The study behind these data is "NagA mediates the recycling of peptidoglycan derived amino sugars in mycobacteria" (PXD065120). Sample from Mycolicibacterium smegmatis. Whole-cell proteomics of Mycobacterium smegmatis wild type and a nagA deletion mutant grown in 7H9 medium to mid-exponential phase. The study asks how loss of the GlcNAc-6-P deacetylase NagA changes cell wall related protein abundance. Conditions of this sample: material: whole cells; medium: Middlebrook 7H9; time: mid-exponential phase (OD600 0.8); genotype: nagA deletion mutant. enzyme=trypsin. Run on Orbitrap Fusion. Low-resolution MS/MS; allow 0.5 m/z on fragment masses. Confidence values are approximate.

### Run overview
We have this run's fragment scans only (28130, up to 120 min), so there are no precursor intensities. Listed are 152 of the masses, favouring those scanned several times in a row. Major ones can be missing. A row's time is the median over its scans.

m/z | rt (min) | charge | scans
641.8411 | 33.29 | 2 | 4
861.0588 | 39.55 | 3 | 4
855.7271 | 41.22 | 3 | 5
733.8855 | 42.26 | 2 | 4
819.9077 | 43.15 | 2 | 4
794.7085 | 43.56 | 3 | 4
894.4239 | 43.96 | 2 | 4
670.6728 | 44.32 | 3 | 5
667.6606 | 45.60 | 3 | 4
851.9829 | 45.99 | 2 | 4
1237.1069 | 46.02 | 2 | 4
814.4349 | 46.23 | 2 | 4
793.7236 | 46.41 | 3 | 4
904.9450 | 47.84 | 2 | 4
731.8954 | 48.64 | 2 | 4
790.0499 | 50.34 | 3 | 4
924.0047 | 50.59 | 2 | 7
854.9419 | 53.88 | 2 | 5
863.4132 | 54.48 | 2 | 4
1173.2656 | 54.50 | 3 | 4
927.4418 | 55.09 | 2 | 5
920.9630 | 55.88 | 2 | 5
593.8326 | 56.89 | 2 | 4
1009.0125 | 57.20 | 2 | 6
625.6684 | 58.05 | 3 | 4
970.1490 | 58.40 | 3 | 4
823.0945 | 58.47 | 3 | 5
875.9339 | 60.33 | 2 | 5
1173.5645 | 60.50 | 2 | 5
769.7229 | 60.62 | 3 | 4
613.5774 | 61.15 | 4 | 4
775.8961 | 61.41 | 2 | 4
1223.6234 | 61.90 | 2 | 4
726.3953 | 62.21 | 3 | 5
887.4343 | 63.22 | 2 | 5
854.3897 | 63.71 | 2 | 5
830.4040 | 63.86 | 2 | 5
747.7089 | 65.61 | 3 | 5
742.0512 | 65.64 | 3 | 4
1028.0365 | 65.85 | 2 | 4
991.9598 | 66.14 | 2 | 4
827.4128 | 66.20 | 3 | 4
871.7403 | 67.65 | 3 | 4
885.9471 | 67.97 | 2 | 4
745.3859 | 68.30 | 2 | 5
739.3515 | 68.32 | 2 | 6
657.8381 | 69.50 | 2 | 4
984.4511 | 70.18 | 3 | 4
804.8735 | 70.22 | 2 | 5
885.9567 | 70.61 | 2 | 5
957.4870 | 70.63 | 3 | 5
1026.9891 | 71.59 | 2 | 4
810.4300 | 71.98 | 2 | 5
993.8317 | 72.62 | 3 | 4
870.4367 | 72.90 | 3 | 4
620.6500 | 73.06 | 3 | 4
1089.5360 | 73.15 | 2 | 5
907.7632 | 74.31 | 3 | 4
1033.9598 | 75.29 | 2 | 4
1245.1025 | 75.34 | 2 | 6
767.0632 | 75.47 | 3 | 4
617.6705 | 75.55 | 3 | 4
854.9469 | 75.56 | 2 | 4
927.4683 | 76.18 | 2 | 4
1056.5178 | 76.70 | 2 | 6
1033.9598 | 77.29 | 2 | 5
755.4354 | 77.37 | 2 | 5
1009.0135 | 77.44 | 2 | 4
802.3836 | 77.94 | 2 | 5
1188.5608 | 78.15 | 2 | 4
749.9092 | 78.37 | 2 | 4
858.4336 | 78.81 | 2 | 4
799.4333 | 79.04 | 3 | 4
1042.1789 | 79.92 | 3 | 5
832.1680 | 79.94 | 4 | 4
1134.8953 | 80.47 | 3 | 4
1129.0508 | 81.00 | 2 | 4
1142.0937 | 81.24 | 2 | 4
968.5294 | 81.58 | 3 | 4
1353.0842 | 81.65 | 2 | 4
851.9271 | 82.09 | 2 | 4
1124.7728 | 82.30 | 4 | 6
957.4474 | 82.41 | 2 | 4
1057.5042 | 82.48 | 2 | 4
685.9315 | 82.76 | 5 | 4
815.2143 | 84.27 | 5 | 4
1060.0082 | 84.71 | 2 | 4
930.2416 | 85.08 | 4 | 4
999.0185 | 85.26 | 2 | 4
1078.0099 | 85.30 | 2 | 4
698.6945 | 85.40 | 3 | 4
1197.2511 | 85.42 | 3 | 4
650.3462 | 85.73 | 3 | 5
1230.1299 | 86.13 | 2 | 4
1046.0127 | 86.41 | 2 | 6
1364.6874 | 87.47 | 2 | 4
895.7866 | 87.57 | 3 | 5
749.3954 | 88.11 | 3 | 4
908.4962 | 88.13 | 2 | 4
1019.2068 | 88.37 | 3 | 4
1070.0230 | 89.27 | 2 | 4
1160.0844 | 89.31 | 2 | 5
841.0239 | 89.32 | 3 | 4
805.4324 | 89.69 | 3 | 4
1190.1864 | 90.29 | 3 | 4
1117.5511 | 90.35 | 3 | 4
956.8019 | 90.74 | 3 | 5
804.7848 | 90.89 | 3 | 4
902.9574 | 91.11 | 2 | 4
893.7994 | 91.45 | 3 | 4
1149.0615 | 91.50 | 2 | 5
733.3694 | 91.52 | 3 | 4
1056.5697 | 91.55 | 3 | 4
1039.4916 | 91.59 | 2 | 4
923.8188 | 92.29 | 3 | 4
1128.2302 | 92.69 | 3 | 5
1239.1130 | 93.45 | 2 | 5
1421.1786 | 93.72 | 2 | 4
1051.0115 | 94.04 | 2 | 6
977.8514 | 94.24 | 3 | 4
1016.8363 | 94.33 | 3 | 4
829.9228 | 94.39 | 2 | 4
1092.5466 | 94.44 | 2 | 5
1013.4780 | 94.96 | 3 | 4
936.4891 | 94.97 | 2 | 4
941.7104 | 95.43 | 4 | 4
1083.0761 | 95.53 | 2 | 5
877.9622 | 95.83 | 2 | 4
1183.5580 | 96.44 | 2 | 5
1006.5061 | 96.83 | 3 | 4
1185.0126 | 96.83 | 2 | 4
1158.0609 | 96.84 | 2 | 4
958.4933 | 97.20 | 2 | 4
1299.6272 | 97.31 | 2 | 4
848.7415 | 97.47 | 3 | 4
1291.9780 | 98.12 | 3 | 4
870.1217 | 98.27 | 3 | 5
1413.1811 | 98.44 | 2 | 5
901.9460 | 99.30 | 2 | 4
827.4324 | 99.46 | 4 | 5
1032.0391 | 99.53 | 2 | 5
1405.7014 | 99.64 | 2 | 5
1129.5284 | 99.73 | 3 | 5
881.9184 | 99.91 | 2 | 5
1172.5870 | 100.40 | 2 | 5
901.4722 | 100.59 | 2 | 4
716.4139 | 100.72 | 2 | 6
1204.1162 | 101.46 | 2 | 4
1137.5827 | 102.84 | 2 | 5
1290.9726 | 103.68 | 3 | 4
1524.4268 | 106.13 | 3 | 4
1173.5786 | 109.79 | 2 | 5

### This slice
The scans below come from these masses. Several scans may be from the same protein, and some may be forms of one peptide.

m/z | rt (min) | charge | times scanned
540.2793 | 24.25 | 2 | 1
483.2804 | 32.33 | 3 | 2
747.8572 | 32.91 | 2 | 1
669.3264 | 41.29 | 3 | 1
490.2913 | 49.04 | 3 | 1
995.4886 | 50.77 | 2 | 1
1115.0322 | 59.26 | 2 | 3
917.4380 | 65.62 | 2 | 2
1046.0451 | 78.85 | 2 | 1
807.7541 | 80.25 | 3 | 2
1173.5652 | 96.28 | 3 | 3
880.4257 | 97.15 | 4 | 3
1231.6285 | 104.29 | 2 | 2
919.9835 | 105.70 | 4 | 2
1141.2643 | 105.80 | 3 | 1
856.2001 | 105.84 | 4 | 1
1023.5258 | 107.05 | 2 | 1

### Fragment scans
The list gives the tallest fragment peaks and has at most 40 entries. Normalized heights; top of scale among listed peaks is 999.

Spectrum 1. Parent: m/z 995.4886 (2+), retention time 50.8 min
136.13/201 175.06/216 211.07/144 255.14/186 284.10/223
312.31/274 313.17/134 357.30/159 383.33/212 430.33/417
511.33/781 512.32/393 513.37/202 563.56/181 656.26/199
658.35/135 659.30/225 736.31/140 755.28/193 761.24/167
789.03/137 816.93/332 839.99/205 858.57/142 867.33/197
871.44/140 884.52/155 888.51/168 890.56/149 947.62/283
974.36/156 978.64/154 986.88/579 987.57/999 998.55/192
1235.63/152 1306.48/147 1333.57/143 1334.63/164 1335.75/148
What each peak is: 175.06 is y1, 430.33 is y4, 658.35 is y6, 1235.63 is y11, 1334.63 is y12, 656.26 is b6, 755.28 is b7, 884.52 is b8, 255.14 is y2-NH3, 789.03 is y14-H2O++, 211.07 is b2-NH3, 867.33 is b8-NH3, 136.13 is imm. Y, 1335.75 is y12 13C
Leading candidate: RAAPMEVEYVGEVETGPR
Estimated probability: 90%
Runners-up: none

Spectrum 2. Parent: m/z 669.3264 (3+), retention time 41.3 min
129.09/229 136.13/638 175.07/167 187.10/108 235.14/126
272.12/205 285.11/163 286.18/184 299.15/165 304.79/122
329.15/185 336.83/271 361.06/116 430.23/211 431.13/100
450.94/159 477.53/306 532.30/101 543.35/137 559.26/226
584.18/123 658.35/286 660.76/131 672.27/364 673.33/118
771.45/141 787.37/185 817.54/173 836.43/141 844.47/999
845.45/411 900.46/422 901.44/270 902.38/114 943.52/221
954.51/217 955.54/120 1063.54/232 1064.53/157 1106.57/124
Compared with scan 1, the neutral mass is about 15.99 Da heavier. The peaks in common include scan 1's y1, y4 and y6. Shifted by that mass: that scan's b6 to 672.27, b7 to 771.45, b8 to 900.46.
What each peak is: 175.07 is y1, 272.12 is y2, 329.15 is y3, 430.23 is y4, 559.26 is y5, 658.35 is y6, 787.37 is y7, 844.47 is y8, 943.52 is y9, 1106.57 is y10, 299.15 is b3, 543.35 is b5, 672.27 is b6, 336.83 is b6++, 771.45 is b7, 900.46 is b8, 450.94 is b8++, 1063.54 is b9, 532.30 is b9++, 129.09 is a1, 136.13 is imm. Y, 673.33 is b6 13C, 845.45 is y8 13C, 901.44 is b8 13C, 1064.53 is b9 13C
Leading candidate: RAAPM[+15.9949]EVEYVGEVETGPR
Estimated probability: 99%
Runners-up: none

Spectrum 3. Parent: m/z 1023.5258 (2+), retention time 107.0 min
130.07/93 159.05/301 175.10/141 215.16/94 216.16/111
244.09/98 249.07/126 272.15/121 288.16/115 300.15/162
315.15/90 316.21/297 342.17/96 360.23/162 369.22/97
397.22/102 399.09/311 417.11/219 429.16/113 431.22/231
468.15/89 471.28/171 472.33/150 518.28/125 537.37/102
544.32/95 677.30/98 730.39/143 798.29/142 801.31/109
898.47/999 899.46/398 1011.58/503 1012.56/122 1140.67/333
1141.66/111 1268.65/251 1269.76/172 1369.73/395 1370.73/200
What each peak is: 175.10 is y1, 360.23 is y3, 431.22 is y4, 544.32 is y5, 730.39 is y6, 801.31 is y7, 898.47 is y8, 1011.58 is y9, 1140.67 is y10, 1268.65 is y11, 1369.73 is y12, 316.21 is b2, 417.11 is b3, 677.30 is b5, 272.15 is y2-NH3, 342.17 is y3-H2O, 399.09 is b3-H2O, 288.16 is a2, 899.46 is y8 13C, 1012.56 is y9 13C, 1141.66 is y10 13C, 1269.76 is y11 13C, 1370.73 is y12 13C
Leading candidate: WETFLTQELPAWLAANR
Estimated probability: 99%
Runners-up: none

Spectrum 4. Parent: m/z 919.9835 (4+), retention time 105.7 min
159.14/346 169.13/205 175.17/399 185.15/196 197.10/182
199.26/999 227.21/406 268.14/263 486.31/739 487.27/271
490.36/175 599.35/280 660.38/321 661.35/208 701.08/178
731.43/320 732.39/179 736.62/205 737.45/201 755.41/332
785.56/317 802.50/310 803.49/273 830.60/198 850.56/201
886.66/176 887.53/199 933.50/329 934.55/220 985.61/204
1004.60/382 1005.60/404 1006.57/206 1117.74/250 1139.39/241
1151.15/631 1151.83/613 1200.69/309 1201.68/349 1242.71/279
What each peak is: 175.17 is y1, 486.31 is y4, 599.35 is y5, 785.56 is y6, 886.66 is y7, 985.61 is y8, 1242.71 is y11, 660.38 is y17+++, 1139.39 is y20++, 1151.15 is y31+++, 227.21 is b2, 701.08 is b13++, 736.62 is b14++, 850.56 is b16++, 887.53 is y16-H2O++, 199.26 is a2, 159.14 is imm. W, 487.27 is y4 13C
Leading candidate: IITTAVEHHAVLDAVEWLVAHEGAEVTWLPVDR
Estimated probability: 90%
Runners-up: none

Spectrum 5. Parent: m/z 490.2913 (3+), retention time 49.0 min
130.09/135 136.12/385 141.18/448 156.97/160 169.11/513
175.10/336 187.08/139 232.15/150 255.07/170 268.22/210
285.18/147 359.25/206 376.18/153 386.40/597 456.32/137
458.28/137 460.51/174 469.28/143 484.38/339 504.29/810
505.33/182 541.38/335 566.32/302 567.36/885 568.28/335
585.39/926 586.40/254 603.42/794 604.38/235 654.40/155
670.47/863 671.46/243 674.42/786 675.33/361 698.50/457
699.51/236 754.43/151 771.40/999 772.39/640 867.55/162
What each peak is: 175.10 is y1, 376.18 is y3, 504.29 is y4, 603.42 is y5, 674.42 is y6, 771.40 is y7, 386.40 is y7++, 484.38 is b4, 585.39 is b5, 698.50 is b6, 359.25 is y3-NH3, 754.43 is y7-NH3, 867.55 is y8-NH3, 567.36 is b5-H2O, 456.32 is a4, 505.33 is y4 13C, 568.28 is b5-H2O 13C, 586.40 is b5 13C, 675.33 is y6 13C, 699.51 is b6 13C, 772.39 is y7 13C
Leading candidate: RITLTLPAVQNSR
Estimated probability: 99%
Runners-up: none

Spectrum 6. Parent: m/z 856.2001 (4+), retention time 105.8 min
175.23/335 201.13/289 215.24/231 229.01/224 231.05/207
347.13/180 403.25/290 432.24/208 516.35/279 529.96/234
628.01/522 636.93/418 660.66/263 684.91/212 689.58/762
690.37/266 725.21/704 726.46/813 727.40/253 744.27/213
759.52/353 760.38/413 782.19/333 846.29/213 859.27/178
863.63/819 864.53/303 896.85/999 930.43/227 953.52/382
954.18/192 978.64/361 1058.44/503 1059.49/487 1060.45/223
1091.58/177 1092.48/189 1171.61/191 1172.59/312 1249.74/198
What each peak is: 175.23 is y1, 403.25 is y3, 516.35 is y4, 726.46 is y6, 863.63 is y7, 432.24 is y7++, 978.64 is y8, 1091.58 is y9, 1249.74 is y11, 689.58 is y13++, 725.21 is y14++, 846.29 is y16++, 896.85 is y17++, 953.52 is y18++, 229.01 is b2, 1058.44 is b10, 529.96 is b10++, 1171.61 is b11, 636.93 is b12++, 759.52 is b14++, 201.13 is a2, 727.40 is y6 13C, 864.53 is y7 13C
Leading candidate: VEAARPYAAEITNMLTELAGASALDHPLLVER
Estimated probability: 99%
Runners-up: none

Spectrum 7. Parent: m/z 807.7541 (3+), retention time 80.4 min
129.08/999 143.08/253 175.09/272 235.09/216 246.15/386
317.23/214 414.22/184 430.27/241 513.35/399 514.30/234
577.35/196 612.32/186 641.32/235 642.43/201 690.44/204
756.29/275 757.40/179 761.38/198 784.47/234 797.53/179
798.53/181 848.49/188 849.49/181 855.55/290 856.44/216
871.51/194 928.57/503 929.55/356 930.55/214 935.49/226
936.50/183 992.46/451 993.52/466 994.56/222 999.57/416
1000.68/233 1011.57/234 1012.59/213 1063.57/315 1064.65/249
What each peak is: 175.09 is y1, 246.15 is y2, 317.23 is y3, 430.27 is y4, 577.35 is y5, 690.44 is y6, 761.38 is y7, 848.49 is y8, 935.49 is y9, 992.46 is y10, 1063.57 is y11, 756.29 is b8, 855.55 is b9, 1011.57 is b11, 993.52 is b11-H2O, 1064.65 is y11 13C
Leading candidate: DVKPTGSAVVGLSM[+15.9949]AGSSALM[+15.9949]LAAR
Estimated probability: 99%
Runners-up: none

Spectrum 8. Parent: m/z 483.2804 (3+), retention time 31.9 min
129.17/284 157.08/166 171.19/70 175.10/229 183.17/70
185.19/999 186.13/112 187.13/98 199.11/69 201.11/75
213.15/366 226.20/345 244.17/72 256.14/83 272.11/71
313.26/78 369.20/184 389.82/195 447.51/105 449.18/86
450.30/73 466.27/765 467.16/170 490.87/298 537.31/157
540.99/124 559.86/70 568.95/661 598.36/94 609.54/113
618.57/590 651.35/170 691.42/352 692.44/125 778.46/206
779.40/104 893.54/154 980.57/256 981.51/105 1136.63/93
What each peak is: 175.10 is y1, 272.11 is y2, 466.27 is y4, 691.42 is y6, 778.46 is y7, 389.82 is y7++, 893.54 is y8, 447.51 is y8++, 980.57 is y9, 490.87 is y9++, 1136.63 is y11, 568.95 is y11++, 618.57 is y12++, 213.15 is b2, 157.08 is y1-H2O, 449.18 is y4-NH3, 559.86 is y11-H2O++, 609.54 is y12-H2O++, 537.31 is b6-H2O, 185.19 is a2, 369.20 is y3 or b4, 467.16 is y4 13C, 692.44 is y6 13C, 779.40 is y7 13C, 981.51 is y9 13C
Leading candidate: LVVGVSDSPKPPPR
Estimated probability: 99%
Runners-up: none

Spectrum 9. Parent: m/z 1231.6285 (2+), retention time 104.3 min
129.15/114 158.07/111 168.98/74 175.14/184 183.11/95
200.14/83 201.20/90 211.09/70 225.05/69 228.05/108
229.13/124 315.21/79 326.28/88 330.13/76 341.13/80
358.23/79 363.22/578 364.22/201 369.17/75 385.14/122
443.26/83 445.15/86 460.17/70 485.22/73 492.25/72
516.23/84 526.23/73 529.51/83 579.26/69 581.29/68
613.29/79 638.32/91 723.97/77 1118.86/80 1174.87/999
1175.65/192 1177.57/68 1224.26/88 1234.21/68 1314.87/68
What each peak is: 175.14 is y1, 363.22 is y3, 229.13 is b2, 385.14 is b3, 613.29 is b5, 158.07 is y1-NH3, 460.17 is y4-H2O, 211.09 is b2-H2O, 201.20 is a2, 364.22 is y3 13C
Leading candidate: DIRVEFQSGGPGAPALYLLDGMR
Estimated probability: 90%
Runners-up: none

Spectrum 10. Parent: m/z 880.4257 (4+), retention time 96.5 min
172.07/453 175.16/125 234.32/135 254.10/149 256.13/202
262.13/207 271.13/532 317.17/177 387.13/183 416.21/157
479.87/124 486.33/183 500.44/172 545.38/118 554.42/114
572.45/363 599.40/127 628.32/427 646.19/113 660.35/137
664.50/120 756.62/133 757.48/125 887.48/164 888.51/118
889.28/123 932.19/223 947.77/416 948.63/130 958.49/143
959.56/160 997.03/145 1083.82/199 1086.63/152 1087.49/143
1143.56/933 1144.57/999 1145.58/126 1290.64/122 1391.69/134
What each peak is: 175.16 is y1, 416.21 is y3, 628.32 is y5, 887.48 is y7, 958.49 is y8, 479.87 is y8++, 1086.63 is y9, 664.50 is y11++, 947.77 is y24+++, 1083.82 is y27+++, 172.07 is b2, 271.13 is b3, 254.10 is b3-NH3, 888.51 is y7 13C
Leading candidate: NGVFNFPQSGTHNWAYWGQQLQAMKPDLQR
Estimated probability: 90%
Runners-up: none

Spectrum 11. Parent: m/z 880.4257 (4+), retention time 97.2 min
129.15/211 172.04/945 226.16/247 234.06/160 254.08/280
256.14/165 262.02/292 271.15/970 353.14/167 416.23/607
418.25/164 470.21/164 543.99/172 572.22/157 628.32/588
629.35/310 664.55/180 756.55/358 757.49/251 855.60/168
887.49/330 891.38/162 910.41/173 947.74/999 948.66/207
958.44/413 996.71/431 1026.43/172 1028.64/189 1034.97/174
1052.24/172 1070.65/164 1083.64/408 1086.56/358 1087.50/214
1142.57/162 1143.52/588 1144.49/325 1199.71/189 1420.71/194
The same precursor as scan 10. Recurring here: scan 10's y3, y5, y7, y8, y9, y11++, y24+++ and y27+++.
What each peak is: 416.23 is y3, 628.32 is y5, 756.55 is y6, 887.49 is y7, 958.44 is y8, 1086.56 is y9, 543.99 is y9++, 1199.71 is y10, 664.55 is y11++, 1420.71 is y24++, 947.74 is y24+++, 1083.64 is y27+++, 172.04 is b2, 271.15 is b3, 418.25 is b4, 254.08 is b3-NH3, 996.71 is y25+++ or b26+++, 629.35 is y5 13C, 1087.50 is y9 13C
Leading candidate: NGVFNFPQSGTHNWAYWGQQLQAMKPDLQR
Estimated probability: 90%
Runners-up: none

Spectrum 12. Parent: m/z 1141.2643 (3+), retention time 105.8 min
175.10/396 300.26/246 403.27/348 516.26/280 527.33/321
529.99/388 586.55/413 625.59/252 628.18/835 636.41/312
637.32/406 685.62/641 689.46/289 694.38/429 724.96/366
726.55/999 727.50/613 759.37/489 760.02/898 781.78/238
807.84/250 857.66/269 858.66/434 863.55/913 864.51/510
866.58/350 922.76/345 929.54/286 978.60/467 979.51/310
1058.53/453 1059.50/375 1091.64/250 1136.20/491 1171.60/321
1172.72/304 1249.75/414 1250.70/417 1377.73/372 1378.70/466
The same neutral mass as scan 6, at another charge and at about the same time. Shared peaks include scan 6's y4, y6, y7, y8, y9, y11, y13++ and y14++.
What each peak is: 175.10 is y1, 403.27 is y3, 516.26 is y4, 726.55 is y6, 863.55 is y7, 978.60 is y8, 1091.64 is y9, 1249.75 is y11, 625.59 is y11++, 1377.73 is y13, 689.46 is y13++, 724.96 is y14++, 781.78 is y15++, 300.26 is b3, 527.33 is b5, 929.54 is b9, 1058.53 is b10, 529.99 is b10++, 1171.60 is b11, 586.55 is b11++, 759.37 is b14++, 866.58 is b16++, 857.66 is b16-H2O++, 727.50 is y6 13C, 864.51 is y7 13C, 979.51 is y8 13C, 1059.50 is b10 13C
Leading candidate: VEAARPYAAEITNMLTELAGASALDHPLLVER
Estimated probability: 99%
Runners-up: none

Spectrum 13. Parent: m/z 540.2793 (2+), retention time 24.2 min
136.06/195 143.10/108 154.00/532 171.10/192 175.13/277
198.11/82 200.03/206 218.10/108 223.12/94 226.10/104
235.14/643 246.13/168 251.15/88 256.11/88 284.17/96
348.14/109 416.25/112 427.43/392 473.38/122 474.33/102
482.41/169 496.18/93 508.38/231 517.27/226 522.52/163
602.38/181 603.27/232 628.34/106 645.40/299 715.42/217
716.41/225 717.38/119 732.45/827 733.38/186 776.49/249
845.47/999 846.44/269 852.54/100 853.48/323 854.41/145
What each peak is: 175.13 is y1, 246.13 is y2, 416.25 is y4, 517.27 is y5, 645.40 is y6, 732.45 is y7, 845.47 is y8, 235.14 is b2, 348.14 is b3, 628.34 is y6-NH3, 715.42 is y7-NH3, 733.38 is y7 13C, 846.44 is y8 13C
Leading candidate: SM[+15.9949]LSQTAVAR
Estimated probability: 99%
Runners-up: none

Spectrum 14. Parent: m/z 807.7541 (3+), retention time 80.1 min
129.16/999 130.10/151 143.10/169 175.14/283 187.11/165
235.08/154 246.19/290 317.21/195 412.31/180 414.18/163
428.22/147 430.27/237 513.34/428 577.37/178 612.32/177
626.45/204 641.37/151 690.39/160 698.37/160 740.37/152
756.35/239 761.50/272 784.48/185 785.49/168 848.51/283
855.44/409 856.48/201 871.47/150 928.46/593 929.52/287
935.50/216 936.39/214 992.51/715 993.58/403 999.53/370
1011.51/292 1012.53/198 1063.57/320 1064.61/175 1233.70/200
The same precursor as scan 7 and at about the same time. Shared peaks include that scan's y4, y5, y6, y7, y8, y9, y10 and y11.
What each peak is: 175.14 is y1, 246.19 is y2, 317.21 is y3, 430.27 is y4, 577.37 is y5, 690.39 is y6, 761.50 is y7, 848.51 is y8, 935.50 is y9, 992.51 is y10, 1063.57 is y11, 756.35 is b8, 855.44 is b9, 428.22 is b9++, 1011.51 is b11, 187.11 is a2, 513.34 is a5, 412.31 is y4-H2O or a4, 856.48 is b9 13C, 993.58 is y10 13C, 1012.53 is b11 13C, 1064.61 is y11 13C
Leading candidate: DVKPTGSAVVGLSM[+15.9949]AGSSALM[+15.9949]LAAR
Estimated probability: 99%
Runners-up: none

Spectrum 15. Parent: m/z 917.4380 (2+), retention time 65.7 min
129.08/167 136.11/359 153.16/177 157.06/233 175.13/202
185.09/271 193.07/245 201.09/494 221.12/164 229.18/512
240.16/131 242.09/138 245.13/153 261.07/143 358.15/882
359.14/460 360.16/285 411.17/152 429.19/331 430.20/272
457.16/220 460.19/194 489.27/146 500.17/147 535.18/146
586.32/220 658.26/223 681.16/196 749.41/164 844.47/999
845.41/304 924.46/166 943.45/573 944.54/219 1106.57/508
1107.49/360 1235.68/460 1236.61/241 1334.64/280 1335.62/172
Compared with scan 1, this peptide measures about 156.10 Da lighter. The peaks in common include scan 1's y1, y4, y6, y11 and y12. Moved by the same mass: that scan's b6 to 500.17 (b5 here).
What each peak is: 175.13 is y1, 430.20 is y4, 658.26 is y6, 844.47 is y8, 943.45 is y9, 1106.57 is y10, 1235.68 is y11, 1334.64 is y12, 240.16 is b3, 500.17 is b5, 157.06 is y1-H2O, 136.11 is imm. Y, 845.41 is y8 13C, 944.54 is y9 13C, 1107.49 is y10 13C, 1236.61 is y11 13C, 1335.62 is y12 13C
Leading candidate: AAPMEVEYVGEVETGPR
Estimated probability: 99%
Runners-up: none

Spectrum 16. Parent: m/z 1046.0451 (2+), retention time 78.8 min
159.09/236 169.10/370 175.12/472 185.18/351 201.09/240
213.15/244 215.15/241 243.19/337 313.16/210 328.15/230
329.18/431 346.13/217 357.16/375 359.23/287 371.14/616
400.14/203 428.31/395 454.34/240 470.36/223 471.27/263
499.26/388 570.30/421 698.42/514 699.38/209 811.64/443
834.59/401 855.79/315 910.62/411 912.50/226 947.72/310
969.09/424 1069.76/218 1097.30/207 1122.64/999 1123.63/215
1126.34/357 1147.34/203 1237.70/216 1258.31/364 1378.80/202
What each peak is: 175.12 is y1, 698.42 is y8, 811.64 is y9, 1122.64 is y12, 1237.70 is y13, 357.16 is b4, 428.31 is b5, 499.26 is b6, 570.30 is b7, 215.15 is y2-NH3, 313.16 is y3-H2O, 169.10 is b2-H2O, 159.09 is a2, 329.18 is a4, 400.14 is a5, 471.27 is a6, 699.38 is y8 13C, 1123.63 is y12 13C
Leading candidate: ADAVAAAVGGADPVDIPAAGAVGR
Estimated probability: 90%
Runners-up: none

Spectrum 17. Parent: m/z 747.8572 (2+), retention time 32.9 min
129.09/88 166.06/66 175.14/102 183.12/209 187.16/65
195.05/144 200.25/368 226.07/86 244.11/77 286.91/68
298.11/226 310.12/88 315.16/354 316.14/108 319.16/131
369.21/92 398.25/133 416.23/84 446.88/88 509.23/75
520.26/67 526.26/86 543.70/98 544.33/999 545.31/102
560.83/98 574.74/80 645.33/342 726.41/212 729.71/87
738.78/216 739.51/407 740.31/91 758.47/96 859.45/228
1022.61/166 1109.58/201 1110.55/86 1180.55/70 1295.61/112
What each peak is: 319.16 is y3, 544.33 is y5, 645.33 is y6, 758.47 is y7, 859.45 is y8, 1022.61 is y9, 1109.58 is y10, 1180.55 is y11, 1295.61 is y12, 200.25 is b2, 315.16 is b3, 129.09 is y1-H2O, 244.11 is y2-H2O, 526.26 is y5-H2O, 183.12 is b2-NH3, 298.11 is b3-NH3, 369.21 is b4-NH3, 738.78 is parent-H2O++, 545.31 is y5 13C, 1110.55 is y10 13C
Leading candidate: AQDASYTLTPQGDK
Estimated probability: 99%
Runners-up: none

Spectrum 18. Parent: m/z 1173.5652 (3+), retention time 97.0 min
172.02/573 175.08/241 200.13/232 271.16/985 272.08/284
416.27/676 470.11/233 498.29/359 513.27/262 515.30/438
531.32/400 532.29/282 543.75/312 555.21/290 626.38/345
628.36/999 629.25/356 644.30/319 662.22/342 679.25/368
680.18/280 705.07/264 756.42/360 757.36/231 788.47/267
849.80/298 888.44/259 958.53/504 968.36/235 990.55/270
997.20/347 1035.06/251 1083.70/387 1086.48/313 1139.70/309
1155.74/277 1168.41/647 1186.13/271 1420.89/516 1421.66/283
The same neutral mass as scan 10, at another charge. Shared peaks include scan 10's b2, b3, y1, y3, y5, y8, y9 and y27+++.
What each peak is: 175.08 is y1, 416.27 is y3, 531.32 is y4, 628.36 is y5, 756.42 is y6, 958.53 is y8, 1086.48 is y9, 543.75 is y9++, 849.80 is y14++, 1420.89 is y24++, 1083.70 is y27+++, 172.02 is b2, 271.16 is b3, 679.25 is b6, 644.30 is b12++, 513.27 is y4-H2O, 629.25 is y5 13C
Leading candidate: NGVFNFPQSGTHNWAYWGQQLQAMKPDLQR
Estimated probability: 90%
Runners-up: none

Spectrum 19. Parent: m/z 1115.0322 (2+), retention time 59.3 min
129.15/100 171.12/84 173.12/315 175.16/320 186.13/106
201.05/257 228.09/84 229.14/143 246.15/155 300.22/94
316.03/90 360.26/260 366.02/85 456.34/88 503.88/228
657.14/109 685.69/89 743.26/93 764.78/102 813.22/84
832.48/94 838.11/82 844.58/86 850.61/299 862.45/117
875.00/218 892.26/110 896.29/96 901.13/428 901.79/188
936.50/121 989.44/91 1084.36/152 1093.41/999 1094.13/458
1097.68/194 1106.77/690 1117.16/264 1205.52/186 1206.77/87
What each peak is: 175.16 is y1, 246.15 is y2, 360.26 is y3, 850.61 is y7, 685.69 is y11++, 901.13 is y15++, 201.05 is b2, 300.22 is b3, 228.09 is y2-H2O, 229.14 is y2-NH3, 173.12 is a2, 832.48 is a8 or y7-H2O, 989.44 is b9-H2O or y8-NH3, 1205.52 is b11-H2O or y10-NH3
Leading candidate: TVVESWTGFSERPTYENAR
Estimated probability: 99%
Runners-up: none

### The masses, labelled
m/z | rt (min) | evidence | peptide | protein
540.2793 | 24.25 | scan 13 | SM[+15.9949]LSQTAVAR | atpG
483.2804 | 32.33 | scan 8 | LVVGVSDSPKPPPR | pgl
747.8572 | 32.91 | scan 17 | AQDASYTLTPQGDK | Cyclase/dehydrase (I7GFP2)
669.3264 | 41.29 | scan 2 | RAAPM[+15.9949]EVEYVGEVETGPR | atpG
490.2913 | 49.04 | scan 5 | RITLTLPAVQNSR | pgl
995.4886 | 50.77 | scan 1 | RAAPMEVEYVGEVETGPR | atpG
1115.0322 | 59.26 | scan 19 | TVVESWTGFSERPTYENAR | atpG
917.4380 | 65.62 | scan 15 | AAPMEVEYVGEVETGPR | atpG
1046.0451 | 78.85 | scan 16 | ADAVAAAVGGADPVDIPAAGAVGR | pgl
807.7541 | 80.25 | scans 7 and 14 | DVKPTGSAVVGLSM[+15.9949]AGSSALM[+15.9949]LAAR | Esterase (I7GFQ8)
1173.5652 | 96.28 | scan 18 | NGVFNFPQSGTHNWAYWGQQLQAMKPDLQR | Esterase (I7GFQ8)
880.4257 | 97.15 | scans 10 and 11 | NGVFNFPQSGTHNWAYWGQQLQAMKPDLQR | Esterase (I7GFQ8)
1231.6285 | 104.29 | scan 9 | DIRVEFQSGGPGAPALYLLDGMR | Esterase (I7GFQ8)
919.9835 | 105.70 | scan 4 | IITTAVEHHAVLDAVEWLVAHEGAEVTWLPVDR | iscS
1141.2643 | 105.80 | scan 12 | VEAARPYAAEITNMLTELAGASALDHPLLVER | atpG
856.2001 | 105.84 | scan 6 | VEAARPYAAEITNMLTELAGASALDHPLLVER | atpG
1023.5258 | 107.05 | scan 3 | WETFLTQELPAWLAANR | Esterase (I7GFQ8)

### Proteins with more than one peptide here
- Scans 1, 2, 6, 12, 13, 15 and 19: 5 peptides of ATP synthase gamma chain (atpG, A0R201). These scans cover residues 40-71, 133-151 and 192-219 of its 307 residues.
- Scans 3, 7, 9, 10, 11, 14 and 18: 4 peptides of Esterase (MSMEI_6230, I7GFQ8). These scans cover residues 64-86, 142-183 and 298-327 of its 335 residues.
- Scans 5, 8 and 16: 3 peptides of 6-phosphogluconolactonase (pgl, A0QWX6). These scans cover residues 168-194 and 206-229 of its 244 residues.